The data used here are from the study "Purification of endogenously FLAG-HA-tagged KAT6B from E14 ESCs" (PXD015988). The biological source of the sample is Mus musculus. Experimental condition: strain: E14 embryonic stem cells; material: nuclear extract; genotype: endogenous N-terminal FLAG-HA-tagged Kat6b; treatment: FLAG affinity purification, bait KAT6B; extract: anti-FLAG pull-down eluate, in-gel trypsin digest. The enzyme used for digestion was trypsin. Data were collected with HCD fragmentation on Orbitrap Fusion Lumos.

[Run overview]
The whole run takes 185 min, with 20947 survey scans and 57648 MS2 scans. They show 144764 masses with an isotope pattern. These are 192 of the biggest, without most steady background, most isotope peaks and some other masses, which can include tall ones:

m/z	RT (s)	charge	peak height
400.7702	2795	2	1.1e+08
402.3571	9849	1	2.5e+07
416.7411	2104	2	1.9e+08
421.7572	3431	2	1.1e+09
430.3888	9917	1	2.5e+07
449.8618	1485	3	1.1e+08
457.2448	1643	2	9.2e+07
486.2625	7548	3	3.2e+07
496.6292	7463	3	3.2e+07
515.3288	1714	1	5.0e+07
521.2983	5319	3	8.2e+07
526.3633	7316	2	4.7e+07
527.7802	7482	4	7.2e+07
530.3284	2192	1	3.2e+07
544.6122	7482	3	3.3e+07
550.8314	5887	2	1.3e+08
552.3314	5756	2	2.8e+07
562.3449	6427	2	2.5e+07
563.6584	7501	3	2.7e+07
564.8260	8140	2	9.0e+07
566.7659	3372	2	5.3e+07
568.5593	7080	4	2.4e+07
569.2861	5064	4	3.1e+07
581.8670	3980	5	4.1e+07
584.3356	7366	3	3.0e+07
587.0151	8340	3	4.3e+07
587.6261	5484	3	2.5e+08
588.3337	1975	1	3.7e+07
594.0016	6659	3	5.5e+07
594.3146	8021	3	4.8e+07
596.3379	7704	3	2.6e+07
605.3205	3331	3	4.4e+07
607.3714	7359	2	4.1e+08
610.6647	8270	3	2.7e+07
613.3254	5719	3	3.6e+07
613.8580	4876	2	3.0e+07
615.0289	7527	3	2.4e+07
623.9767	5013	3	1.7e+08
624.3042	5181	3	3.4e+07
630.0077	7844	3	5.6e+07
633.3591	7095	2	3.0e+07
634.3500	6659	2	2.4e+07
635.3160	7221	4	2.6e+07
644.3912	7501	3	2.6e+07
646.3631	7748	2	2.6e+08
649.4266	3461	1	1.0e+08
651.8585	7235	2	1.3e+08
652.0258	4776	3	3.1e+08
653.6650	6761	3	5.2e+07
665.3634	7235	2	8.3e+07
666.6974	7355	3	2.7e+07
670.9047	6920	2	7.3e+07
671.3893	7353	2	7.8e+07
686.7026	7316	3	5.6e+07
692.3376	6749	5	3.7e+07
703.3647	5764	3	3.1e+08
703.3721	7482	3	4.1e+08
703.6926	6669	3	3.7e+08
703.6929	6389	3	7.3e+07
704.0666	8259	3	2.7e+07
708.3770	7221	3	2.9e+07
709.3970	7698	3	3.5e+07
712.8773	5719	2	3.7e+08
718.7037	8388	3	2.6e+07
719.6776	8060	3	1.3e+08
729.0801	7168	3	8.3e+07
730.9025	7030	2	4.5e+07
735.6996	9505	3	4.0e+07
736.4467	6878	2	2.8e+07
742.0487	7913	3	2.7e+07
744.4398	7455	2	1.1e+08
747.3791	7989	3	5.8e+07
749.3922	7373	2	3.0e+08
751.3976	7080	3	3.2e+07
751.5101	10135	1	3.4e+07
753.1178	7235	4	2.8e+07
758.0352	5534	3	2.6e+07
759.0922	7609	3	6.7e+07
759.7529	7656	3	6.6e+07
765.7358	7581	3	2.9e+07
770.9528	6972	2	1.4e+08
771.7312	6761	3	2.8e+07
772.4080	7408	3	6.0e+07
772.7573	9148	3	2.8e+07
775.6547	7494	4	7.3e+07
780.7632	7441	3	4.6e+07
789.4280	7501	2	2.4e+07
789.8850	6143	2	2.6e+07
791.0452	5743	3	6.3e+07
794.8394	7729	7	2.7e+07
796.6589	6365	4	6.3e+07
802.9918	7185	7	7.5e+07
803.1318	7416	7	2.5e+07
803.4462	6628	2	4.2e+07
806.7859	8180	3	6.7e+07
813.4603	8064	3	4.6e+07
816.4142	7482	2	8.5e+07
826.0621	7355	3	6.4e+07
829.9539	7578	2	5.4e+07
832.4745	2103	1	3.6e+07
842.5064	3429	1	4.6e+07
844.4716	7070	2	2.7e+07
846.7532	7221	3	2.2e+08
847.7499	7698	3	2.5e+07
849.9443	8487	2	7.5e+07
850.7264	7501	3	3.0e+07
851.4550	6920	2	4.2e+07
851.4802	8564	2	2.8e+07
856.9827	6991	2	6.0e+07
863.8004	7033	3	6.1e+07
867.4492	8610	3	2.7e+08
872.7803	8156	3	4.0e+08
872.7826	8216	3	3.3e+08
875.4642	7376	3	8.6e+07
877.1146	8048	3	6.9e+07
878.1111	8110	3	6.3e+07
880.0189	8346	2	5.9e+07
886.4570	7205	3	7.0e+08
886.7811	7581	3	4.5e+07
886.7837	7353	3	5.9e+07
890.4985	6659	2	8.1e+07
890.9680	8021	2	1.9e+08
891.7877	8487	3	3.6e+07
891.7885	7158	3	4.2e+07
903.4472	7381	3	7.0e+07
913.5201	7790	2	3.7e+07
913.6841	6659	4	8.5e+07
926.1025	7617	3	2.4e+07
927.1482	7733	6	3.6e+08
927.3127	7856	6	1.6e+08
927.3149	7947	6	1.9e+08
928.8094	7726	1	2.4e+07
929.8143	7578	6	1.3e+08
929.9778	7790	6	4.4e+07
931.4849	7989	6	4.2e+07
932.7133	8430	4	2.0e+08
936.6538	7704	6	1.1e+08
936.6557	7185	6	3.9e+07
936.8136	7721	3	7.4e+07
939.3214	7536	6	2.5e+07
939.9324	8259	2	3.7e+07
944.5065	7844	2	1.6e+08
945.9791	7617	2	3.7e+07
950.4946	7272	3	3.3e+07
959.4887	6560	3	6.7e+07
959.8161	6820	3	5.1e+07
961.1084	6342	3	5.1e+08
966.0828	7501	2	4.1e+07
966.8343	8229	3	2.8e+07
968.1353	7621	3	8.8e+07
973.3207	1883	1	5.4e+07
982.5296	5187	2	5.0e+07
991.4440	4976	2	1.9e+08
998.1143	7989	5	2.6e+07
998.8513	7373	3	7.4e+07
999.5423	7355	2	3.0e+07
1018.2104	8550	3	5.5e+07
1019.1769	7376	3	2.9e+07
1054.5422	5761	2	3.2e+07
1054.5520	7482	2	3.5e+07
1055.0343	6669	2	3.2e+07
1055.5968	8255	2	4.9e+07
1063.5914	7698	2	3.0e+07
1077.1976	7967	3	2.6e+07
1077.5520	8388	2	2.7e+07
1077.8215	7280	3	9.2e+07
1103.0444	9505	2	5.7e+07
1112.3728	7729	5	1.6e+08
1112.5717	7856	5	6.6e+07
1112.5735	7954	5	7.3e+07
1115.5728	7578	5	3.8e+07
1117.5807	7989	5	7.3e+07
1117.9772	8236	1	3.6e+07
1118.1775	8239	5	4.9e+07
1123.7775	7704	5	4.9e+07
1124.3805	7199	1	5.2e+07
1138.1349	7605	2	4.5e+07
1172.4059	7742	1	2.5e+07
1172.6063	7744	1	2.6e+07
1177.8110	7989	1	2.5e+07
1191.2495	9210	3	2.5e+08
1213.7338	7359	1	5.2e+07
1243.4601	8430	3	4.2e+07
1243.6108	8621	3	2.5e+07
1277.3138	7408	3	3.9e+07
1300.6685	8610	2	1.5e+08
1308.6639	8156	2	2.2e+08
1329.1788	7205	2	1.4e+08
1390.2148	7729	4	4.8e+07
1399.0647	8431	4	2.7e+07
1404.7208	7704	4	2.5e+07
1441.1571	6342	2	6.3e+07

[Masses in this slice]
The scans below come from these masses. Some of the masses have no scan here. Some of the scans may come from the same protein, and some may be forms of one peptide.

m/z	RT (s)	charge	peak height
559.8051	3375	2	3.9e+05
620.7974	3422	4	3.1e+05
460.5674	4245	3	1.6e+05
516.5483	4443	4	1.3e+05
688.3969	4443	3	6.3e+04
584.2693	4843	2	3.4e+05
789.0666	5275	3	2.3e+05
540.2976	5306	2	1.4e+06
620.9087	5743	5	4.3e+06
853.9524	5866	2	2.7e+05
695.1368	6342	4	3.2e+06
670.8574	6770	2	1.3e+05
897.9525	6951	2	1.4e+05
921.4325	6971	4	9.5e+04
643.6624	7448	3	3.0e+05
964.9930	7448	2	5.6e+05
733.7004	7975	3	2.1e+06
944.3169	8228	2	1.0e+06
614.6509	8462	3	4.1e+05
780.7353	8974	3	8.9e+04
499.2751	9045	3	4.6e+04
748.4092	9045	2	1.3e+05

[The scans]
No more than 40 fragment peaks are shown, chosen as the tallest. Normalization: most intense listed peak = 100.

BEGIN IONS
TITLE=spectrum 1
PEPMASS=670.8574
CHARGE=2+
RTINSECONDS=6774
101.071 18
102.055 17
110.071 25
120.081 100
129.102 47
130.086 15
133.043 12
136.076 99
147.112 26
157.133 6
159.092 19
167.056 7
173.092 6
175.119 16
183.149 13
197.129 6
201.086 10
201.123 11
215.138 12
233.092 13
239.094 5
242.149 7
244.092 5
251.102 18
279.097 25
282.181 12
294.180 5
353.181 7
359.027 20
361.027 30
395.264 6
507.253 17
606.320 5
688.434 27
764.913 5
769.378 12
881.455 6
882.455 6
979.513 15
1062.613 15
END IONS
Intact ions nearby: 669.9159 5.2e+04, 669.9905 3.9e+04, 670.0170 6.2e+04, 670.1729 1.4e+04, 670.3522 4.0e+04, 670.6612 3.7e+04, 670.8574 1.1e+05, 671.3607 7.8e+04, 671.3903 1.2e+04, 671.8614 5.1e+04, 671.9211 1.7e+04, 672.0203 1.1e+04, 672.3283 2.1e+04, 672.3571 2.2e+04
Annotation: 147.112 (y1), 294.180 (y2), 688.434 (y6), 1062.613 (y10), 279.097 (b2), 129.102 (y1-H2O), 130.086 (y1-NH3), 251.102 (a2), 201.123 (int(SL)), 282.181 (int(LPA)), 395.264 (int(LPAL)), 120.081 (imm. F), 136.076 (imm. Y)
Ranking:
  YDSSSLPALLFK, 0.90
Source protein: Centromere protein U (Cenpu, Q8C4M7)

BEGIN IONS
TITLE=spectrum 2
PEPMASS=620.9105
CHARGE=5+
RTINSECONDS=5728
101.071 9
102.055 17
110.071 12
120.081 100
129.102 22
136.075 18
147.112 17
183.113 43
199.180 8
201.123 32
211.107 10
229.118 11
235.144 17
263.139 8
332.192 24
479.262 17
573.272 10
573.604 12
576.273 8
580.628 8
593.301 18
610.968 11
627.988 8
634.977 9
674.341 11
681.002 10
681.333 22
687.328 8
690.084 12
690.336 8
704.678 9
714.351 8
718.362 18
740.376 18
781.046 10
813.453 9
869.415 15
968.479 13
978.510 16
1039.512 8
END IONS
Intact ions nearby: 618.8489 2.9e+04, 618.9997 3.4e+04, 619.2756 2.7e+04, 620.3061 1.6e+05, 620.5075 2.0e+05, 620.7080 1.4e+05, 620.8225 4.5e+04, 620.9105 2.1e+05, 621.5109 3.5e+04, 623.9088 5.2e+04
Annotation: 147.112 (y1), 332.192 (y3), 479.262 (y4), 593.301 (y5), 740.376 (y6), 869.415 (y7), 968.479 (y8), 1039.512 (y9), 576.273 (y14(3+)), 687.328 (y17(3+)), 229.118 (b2), 129.102 (y1-H2O), 211.107 (b2-H2O), 102.055 (a1), 201.123 (a2), 101.071 (imm. Q), 110.071 (imm. H), 120.081 (imm. F), 136.075 (imm. Y)
Ranking:
  EVLADRPLFPHVLC(cam)HNYAVEFNFGQK, 0.90
Source protein: a variant or close relative of Heterogeneous nuclear ribonucleoprotein U (Hnrnpu, Q8VEK3)

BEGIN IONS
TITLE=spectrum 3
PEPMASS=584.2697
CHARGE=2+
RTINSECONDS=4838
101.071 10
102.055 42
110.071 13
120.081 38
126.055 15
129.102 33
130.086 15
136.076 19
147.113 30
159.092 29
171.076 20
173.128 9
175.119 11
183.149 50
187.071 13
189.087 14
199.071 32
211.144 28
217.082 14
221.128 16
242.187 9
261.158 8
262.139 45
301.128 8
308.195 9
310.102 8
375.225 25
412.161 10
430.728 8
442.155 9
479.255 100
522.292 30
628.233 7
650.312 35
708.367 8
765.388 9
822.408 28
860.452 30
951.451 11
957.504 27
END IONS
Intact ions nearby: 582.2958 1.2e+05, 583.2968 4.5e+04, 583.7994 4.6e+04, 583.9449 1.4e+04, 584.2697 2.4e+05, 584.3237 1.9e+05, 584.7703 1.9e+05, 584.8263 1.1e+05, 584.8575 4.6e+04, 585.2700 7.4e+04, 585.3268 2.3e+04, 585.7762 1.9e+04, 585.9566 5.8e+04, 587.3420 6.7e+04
Annotation: 147.113 (y1), 262.139 (y2), 375.225 (y3), 522.292 (y4), 708.367 (y5), 765.388 (y6), 822.408 (y7), 951.451 (y8), 217.082 (b2), 129.102 (y1-H2O), 130.086 (y1-NH3), 199.071 (b2-H2O), 442.155 (b5-H2O), 628.233 (b6-H2O), 102.055 (a1), 189.087 (a2), 187.071 (int(EG)), 261.158 (int(FI)), 301.128 (int(GGW)), 120.081 (imm. F), 159.092 (imm. W)
Ranking:
  ESEGGWFIDK, 0.99
Source protein: Nuclear valosin-containing protein-like (Nvl, Q9DBY8)

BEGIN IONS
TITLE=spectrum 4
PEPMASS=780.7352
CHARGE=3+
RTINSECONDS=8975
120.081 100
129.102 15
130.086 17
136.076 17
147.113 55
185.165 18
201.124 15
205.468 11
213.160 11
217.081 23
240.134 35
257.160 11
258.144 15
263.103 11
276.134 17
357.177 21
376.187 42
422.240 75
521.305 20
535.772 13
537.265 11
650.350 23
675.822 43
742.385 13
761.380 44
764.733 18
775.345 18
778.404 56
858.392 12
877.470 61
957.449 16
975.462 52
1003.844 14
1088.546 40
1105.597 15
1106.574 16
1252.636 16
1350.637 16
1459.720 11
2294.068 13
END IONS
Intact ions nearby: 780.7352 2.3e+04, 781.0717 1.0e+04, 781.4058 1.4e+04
Annotation: 147.113 (y1), 422.240 (y3), 521.305 (y4), 650.350 (y5), 778.404 (y6), 877.470 (y7), 1105.597 (y9), 1252.636 (y10), 217.081 (b2), 775.345 (b7), 975.462 (b9), 1088.546 (b10), 1350.637 (b12), 675.822 (b12(2+)), 129.102 (y1-H2O), 130.086 (y1-NH3), 257.160 (y2-H2O), 258.144 (y2-NH3), 761.380 (y6-NH3), 858.392 (b8-H2O), 957.449 (b9-H2O), 535.772 (b10-H2O(2+)), 185.165 (int(VL-CO)), 201.124 (int(VT)), 213.160 (int(VL)), 263.103 (int(FD)), 276.134 (int(FQ)), 357.177 (int(VQE)), 376.187 (int(LFD)), 120.081 (imm. F)
Ranking:
  TDSDEKVTVLFDLVQEVFQK, 0.99
Source protein: Condensin-2 complex subunit G2 (Ncapg2, Q6DFV1)

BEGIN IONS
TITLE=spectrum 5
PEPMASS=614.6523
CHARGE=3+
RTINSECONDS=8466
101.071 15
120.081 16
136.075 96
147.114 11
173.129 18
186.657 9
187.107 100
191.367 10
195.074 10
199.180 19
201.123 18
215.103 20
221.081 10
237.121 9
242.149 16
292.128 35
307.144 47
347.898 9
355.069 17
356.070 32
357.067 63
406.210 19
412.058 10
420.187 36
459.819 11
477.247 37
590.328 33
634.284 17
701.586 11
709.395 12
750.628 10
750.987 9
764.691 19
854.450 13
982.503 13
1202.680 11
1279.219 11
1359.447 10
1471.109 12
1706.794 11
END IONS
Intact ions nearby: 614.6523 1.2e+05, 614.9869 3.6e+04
Annotation: 147.114 (y1), 307.144 (y2), 406.210 (y3), 477.247 (y4), 590.328 (y5), 854.450 (y7), 982.503 (y8), 215.103 (b2), 634.284 (b5), 187.107 (a2), 242.149 (int(QI)), 292.128 (int(YQ)), 420.187 (int(YQQ)), 101.071 (imm. Q), 136.075 (imm. Y)
Ranking:
  DVYQQIIQTYLAVC(cam)K, 0.99
Source protein: Condensin-2 complex subunit G2 (Ncapg2, Q6DFV1)

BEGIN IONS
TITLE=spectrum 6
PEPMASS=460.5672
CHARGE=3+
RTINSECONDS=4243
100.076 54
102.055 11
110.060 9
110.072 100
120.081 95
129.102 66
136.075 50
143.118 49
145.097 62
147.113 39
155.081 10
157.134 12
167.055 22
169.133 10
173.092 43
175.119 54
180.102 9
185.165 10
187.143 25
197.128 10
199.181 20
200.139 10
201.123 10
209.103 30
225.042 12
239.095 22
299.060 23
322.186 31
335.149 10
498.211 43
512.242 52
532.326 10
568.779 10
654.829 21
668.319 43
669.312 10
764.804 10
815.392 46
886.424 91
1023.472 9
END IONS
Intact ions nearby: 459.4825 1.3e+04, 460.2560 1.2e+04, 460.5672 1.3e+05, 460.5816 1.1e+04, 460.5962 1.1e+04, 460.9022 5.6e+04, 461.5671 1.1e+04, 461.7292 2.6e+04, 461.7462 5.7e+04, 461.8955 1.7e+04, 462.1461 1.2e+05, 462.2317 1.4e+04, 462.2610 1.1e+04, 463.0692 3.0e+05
Annotation: 175.119 (y1), 335.149 (y2), 498.211 (y3), 668.319 (y5), 815.392 (y6), 886.424 (y7), 1023.472 (y8), 512.242 (y8(2+)), 568.779 (y9(2+)), 654.829 (y11(2+)), 173.092 (b2), 155.081 (b2-H2O), 145.097 (a2), 209.103 (int(HA)), 322.186 (int(ALH)), 110.072 (imm. H), 120.081 (imm. F), 136.075 (imm. Y)
Ranking:
  ATALHAFGLYC(cam)R, 0.99
Source protein: Condensin-2 complex subunit G2 (Ncapg2, Q6DFV1)

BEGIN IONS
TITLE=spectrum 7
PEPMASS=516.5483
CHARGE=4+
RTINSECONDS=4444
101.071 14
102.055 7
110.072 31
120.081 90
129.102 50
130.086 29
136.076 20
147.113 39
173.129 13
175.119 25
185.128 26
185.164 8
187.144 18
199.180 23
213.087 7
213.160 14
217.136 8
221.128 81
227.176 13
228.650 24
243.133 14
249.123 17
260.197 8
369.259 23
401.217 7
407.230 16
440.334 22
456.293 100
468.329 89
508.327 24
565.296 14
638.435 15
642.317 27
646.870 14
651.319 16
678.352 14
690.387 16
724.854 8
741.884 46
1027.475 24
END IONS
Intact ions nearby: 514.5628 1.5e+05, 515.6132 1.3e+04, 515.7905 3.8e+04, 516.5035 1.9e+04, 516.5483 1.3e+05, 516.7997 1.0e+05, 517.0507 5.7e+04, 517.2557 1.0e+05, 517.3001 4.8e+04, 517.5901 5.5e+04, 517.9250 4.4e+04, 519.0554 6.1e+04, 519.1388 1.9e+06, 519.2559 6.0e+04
Annotation: 175.119 (y1), 456.293 (y4), 228.650 (y4(2+)), 741.884 (y14(2+)), 369.259 (b3), 468.329 (b4), 638.435 (b6), 646.870 (b12(2+)), 690.387 (b13(2+)), 120.081 (b2-NH3(2+)), 440.334 (a4), 185.128 (int(AL)), 185.164 (int(VL-CO)), 213.087 (int(PD)), 213.160 (int(VL))
Ranking:
  RVLVIGATNRPDSLDPALR, 0.90
Source protein: Nuclear valosin-containing protein-like (Nvl, Q9DBY8)

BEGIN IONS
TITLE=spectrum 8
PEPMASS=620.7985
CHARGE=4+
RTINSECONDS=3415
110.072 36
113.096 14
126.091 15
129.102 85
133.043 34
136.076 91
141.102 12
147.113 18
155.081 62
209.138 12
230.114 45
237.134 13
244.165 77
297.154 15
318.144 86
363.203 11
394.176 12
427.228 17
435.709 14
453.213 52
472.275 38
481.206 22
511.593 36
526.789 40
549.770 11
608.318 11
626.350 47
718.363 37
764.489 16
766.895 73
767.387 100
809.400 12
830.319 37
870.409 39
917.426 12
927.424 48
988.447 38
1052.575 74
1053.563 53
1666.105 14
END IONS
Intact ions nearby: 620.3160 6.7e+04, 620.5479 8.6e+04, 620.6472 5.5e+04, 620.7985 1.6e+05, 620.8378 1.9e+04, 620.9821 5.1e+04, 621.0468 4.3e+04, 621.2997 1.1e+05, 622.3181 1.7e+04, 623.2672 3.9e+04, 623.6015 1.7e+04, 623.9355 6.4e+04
Annotation: 147.113 (y1), 244.165 (y2), 472.275 (y4), 626.350 (y6), 1052.575 (y10), 526.789 (y10(2+)), 608.318 (y11(2+)), 718.363 (y13(2+)), 766.895 (y14(2+)), 511.593 (y14(3+)), 927.424 (b16(2+)), 129.102 (y1-H2O), 830.319 (b7-H2O), 155.081 (int(PG)), 318.144 (int(PGY)), 427.228 (int(PSNK)), 481.206 (int(PGYY)), 110.072 (imm. H), 133.043 (imm. C(cam)), 136.076 (imm. Y)
Ranking:
  VNHSYC(cam)SVPGYYPSNKPGVEPK at M+1, 0.90
Source protein: E3 SUMO-protein ligase PIAS4 (Pias4, Q9JM05)

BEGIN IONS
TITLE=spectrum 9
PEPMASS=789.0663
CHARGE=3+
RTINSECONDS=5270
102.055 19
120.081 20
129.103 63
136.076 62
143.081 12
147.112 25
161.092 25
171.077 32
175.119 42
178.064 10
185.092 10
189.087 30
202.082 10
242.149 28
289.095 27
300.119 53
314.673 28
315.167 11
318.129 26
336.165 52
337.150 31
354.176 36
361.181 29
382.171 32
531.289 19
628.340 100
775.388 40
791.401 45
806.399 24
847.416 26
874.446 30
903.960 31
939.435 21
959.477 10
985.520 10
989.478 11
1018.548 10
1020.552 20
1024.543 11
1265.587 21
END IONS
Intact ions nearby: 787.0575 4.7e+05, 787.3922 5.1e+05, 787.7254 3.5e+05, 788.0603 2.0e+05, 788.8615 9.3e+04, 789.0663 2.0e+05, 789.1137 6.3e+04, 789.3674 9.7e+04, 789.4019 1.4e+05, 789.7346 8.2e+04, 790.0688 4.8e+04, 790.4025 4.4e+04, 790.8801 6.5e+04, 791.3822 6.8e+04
Annotation: 147.112 (y1), 775.388 (y8), 874.446 (y9), 989.478 (y10), 1265.587 (y12), 847.416 (y16(2+)), 903.960 (y17(2+)), 1024.543 (y19(2+)), 189.087 (b2), 318.129 (b3), 129.103 (y1-H2O), 959.477 (y18-NH3(2+)), 171.077 (b2-H2O), 300.119 (b3-H2O), 161.092 (a2), 102.055 (imm. E), 120.081 (imm. F)
Ranking:
  STELQISNVKFEDVGGNDATLK, 0.90
Source protein: Nuclear valosin-containing protein-like (Nvl, Q9DBY8)

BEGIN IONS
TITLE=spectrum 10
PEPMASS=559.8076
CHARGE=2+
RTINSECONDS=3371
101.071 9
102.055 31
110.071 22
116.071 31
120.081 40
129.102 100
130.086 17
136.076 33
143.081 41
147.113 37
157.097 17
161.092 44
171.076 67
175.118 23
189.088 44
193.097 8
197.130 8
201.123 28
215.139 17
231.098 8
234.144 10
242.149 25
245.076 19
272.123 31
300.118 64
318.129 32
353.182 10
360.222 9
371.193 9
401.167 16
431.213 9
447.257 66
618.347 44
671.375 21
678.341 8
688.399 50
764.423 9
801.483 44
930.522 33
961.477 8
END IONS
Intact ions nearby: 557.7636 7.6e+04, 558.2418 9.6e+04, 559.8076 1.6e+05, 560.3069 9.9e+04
Against scan 9, the neutral mass is about 1246.58 Da lighter. Shared peaks include scan 9's b2, b3 and y1.
Annotation: 147.113 (y1), 360.222 (y3), 447.257 (y4), 688.399 (y6), 801.483 (y7), 930.522 (y8), 189.088 (b2), 318.129 (b3), 431.213 (b4), 129.102 (y1-H2O), 130.086 (y1-NH3), 671.375 (y6-NH3), 171.076 (b2-H2O), 300.118 (b3-H2O), 161.092 (a2), 201.123 (int(IS)), 231.098 (int(TE)), 242.149 (int(LQ)), 353.182 (int(ELQ-H2O)), 371.193 (int(ELQ)), 101.071 (imm. Q), 102.055 (imm. E)
Ranking:
  STELQISNVK, 0.99
Source protein: Nuclear valosin-containing protein-like (Nvl, Q9DBY8)
Another precursor seems to contribute: GVDEVPSSISK [z=2] - 157.097 (b2), 234.144 (y2), 272.123 (b3), 401.167 (b4), 618.347 (y6), 961.477 (y9)

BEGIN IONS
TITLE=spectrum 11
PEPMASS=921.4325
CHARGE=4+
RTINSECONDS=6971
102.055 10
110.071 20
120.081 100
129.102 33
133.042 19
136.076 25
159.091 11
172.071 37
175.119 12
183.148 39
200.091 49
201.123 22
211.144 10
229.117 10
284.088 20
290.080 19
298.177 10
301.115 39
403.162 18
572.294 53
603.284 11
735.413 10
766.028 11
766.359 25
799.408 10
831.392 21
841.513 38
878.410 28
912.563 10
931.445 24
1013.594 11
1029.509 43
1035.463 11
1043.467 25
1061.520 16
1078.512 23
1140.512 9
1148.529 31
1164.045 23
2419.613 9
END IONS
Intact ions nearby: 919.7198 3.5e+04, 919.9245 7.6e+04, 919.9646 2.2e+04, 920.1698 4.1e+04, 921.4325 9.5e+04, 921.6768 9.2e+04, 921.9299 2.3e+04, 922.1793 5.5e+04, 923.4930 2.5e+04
Annotation: 175.119 (y1), 603.284 (y7), 831.392 (y9), 1164.045 (b22(2+)), 102.055 (imm. E)
Ranking:
  ADLMDRLQAALDN(deam)EAGGRPAMEPGNGSLDLGGDAAGR, 0.30
  ADLMDRLQ(deam)AALDNEAGGRPAMEPGNGSLDLGGDAAGR, 0.15
  ADLMDRLQAALDNEAGGRPAMEPGN(deam)GSLDLGGDAAGR, 0.05
Localization is not certain.
Source protein: Heterogeneous nuclear ribonucleoprotein U (Hnrnpu, Q8VEK3), if the peptide is right

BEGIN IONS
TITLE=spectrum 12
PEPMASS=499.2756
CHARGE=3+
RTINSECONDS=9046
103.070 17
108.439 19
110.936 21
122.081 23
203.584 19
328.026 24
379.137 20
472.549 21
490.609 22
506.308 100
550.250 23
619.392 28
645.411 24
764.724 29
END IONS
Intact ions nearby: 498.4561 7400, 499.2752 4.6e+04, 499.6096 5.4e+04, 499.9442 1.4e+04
Annotation: 506.308 (y4), 619.392 (y5), 550.250 (b5)
Ranking:
  ASDYLVDLIAFLR, 0.90
Source protein: Exocyst complex component 6B (Exoc6b, A6H5Z3)

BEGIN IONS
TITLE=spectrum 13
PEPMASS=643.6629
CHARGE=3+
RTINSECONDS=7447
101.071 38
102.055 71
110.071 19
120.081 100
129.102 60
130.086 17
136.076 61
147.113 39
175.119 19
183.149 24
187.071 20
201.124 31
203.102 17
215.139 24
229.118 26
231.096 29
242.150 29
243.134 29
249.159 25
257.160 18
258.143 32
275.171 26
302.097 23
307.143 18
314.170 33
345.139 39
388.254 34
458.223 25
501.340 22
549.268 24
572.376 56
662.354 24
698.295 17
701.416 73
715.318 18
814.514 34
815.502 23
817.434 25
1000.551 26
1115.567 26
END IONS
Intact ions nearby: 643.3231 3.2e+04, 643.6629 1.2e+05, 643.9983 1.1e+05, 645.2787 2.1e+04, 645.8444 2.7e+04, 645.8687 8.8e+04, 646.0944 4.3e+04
Annotation: 147.113 (y1), 275.171 (y2), 388.254 (y3), 501.340 (y4), 572.376 (y5), 701.416 (y6), 814.514 (y7), 1000.551 (y9), 231.096 (b2), 345.139 (b3), 458.223 (b4), 715.318 (b6), 129.102 (y1-H2O), 130.086 (y1-NH3), 257.160 (y2-H2O), 258.143 (y2-NH3), 698.295 (b6-NH3), 203.102 (a2), 302.097 (int(DGE)), 314.170 (int(IEA)), 101.071 (imm. Q), 102.055 (imm. E)
Ranking:
  TENLQEVDGEIEALLQK, 0.99
Source protein: Nuclear valosin-containing protein-like (Nvl, Q9DBY8)

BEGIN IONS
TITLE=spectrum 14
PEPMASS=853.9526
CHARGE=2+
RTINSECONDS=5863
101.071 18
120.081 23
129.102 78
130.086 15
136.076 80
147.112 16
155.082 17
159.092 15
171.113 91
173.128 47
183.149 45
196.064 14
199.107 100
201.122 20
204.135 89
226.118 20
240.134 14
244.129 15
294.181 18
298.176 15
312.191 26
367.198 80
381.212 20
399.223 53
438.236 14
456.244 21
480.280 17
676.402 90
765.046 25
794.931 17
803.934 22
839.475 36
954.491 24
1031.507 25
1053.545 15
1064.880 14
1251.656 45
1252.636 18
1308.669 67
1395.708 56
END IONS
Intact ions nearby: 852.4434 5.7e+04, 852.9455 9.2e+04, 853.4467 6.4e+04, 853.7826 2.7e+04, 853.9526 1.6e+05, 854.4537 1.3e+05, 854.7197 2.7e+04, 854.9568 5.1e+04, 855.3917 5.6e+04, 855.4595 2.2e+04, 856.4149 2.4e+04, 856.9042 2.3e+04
Annotation: 147.112 (y1), 204.135 (y2), 367.198 (y3), 480.280 (y4), 676.402 (y6), 839.475 (y7), 954.491 (y8), 1053.545 (y9), 1251.656 (y11), 1308.669 (y12), 1395.708 (y13), 199.107 (b2), 312.191 (b3), 399.223 (b4), 456.244 (b5), 1031.507 (b10), 129.102 (y1-H2O), 130.086 (y1-NH3), 294.181 (b3-H2O), 381.212 (b4-H2O), 438.236 (b5-H2O), 171.113 (a2), 155.082 (int(GP)), 173.128 (int(LS-CO)), 201.122 (int(LS)), 298.176 (int(PLS)), 136.076 (imm. Y)
Ranking:
  TPLSGPTVDYPVLYGK, 0.99
Source protein: E3 SUMO-protein ligase PIAS4 (Pias4, Q9JM05)

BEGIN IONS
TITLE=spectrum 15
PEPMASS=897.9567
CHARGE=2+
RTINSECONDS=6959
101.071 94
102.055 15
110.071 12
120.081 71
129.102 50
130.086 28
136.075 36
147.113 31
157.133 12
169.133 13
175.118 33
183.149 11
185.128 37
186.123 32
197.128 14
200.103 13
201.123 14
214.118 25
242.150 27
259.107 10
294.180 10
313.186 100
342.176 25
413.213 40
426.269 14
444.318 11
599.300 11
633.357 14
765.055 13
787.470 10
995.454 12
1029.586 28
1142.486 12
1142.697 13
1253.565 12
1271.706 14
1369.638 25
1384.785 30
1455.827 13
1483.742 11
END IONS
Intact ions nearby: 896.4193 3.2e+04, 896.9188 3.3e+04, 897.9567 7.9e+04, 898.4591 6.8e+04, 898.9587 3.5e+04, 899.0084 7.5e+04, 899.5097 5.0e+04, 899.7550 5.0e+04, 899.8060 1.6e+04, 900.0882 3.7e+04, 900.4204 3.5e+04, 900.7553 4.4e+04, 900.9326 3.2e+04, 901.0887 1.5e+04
Annotation: 147.113 (y1), 294.180 (y2), 633.357 (y5), 995.454 (y8), 1369.638 (y11), 185.128 (b2), 313.186 (b3), 426.269 (b4), 129.102 (y1-H2O), 130.086 (y1-NH3), 157.133 (a2), 101.071 (imm. Q), 102.055 (imm. E), 120.081 (imm. F)
Ranking:
  ALQLVQFDC(cam)SPELFK, 0.99
Source protein: E3 SUMO-protein ligase PIAS4 (Pias4, Q9JM05)

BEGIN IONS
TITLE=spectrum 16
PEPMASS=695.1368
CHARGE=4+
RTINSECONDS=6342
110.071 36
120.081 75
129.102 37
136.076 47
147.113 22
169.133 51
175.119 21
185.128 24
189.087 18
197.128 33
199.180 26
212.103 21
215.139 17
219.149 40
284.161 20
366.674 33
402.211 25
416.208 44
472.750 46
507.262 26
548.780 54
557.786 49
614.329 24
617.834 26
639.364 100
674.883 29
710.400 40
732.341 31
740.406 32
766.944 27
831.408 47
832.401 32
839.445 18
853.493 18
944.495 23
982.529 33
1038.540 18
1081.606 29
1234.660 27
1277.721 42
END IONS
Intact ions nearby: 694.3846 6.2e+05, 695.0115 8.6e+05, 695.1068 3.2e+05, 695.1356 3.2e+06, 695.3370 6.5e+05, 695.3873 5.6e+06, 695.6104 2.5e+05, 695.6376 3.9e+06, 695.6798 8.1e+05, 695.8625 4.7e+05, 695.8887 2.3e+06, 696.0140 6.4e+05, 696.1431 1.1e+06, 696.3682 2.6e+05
Annotation: 147.113 (y1), 740.406 (y6), 853.493 (y7), 982.529 (y8), 1081.606 (y9), 1277.721 (y11), 639.364 (y11(2+)), 674.883 (y12(2+)), 710.400 (y13(2+)), 766.944 (y14(2+)), 732.341 (b7), 366.674 (b7(2+)), 831.408 (b8), 416.208 (b8(2+)), 944.495 (b9), 472.750 (b9(2+)), 129.102 (y1-H2O), 507.262 (b10-H2O(2+)), 557.786 (b11-H2O(2+)), 614.329 (b12-H2O(2+)), 189.087 (a2), 169.133 (int(PV-CO)), 185.128 (int(IA)), 197.128 (int(PV)), 215.139 (int(TL)), 110.071 (imm. H)
Ranking:
  DTAVHHAVLSTLIAAPVVEISHQLQK, 0.90
Source protein: Condensin-2 complex subunit G2 (Ncapg2, Q6DFV1)

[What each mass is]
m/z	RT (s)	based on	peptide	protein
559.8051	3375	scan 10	STELQISNVK	Nvl
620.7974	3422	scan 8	VNHSYC(cam)SVPGYYPSNKPGVEPK at M+1	Pias4
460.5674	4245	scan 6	ATALHAFGLYC(cam)R	Ncapg2
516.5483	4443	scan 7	RVLVIGATNRPDSLDPALR	Nvl
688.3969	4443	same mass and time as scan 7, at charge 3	RVLVIGATNRPDSLDPALR	Nvl
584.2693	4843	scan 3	ESEGGWFIDK	Nvl
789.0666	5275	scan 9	STELQISNVKFEDVGGNDATLK	Nvl
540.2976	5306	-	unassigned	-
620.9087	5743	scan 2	EVLADRPLFPHVLC(cam)HNYAVEFNFGQK	a variant or close relative of Hnrnpu
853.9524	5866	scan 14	TPLSGPTVDYPVLYGK	Pias4
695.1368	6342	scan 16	DTAVHHAVLSTLIAAPVVEISHQLQK	Ncapg2
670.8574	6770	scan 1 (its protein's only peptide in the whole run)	YDSSSLPALLFK	Cenpu (rests on one peptide)
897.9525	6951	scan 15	ALQLVQFDC(cam)SPELFK	Pias4
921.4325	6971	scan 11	ADLMDRLQAALDN(deam)EAGGRPAMEPGNGSLDLGGDAAGR (only a guess)	Hnrnpu, if the peptide is right
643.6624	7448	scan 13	TENLQEVDGEIEALLQK	Nvl
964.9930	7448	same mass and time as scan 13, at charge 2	TENLQEVDGEIEALLQK	Nvl
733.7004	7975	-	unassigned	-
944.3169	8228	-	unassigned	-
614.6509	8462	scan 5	DVYQQIIQTYLAVC(cam)K	Ncapg2
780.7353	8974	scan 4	TDSDEKVTVLFDLVQEVFQK	Ncapg2
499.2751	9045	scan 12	ASDYLVDLIAFLR	Exoc6b
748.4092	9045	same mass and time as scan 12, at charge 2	ASDYLVDLIAFLR	Exoc6b

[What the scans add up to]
- Scans 3, 7, 9, 10 and 13: 5 peptides of Nuclear valosin-containing protein-like (Nvl, Q9DBY8). These scans cover residues 167-176, 231-247, 253-274 and 402-420 of its 855 residues.
- Scans 4, 5, 6 and 16: 4 peptides of Condensin-2 complex subunit G2 (Ncapg2, Q6DFV1). These scans cover residues 811-822, 870-884, 936-955 and 995-1020 of its 1138 residues.
- Scans 8, 14 and 15: 3 peptides of E3 SUMO-protein ligase PIAS4 (Pias4, Q9JM05). These scans cover residues 42-56, 92-107 and 209-230 of its 507 residues.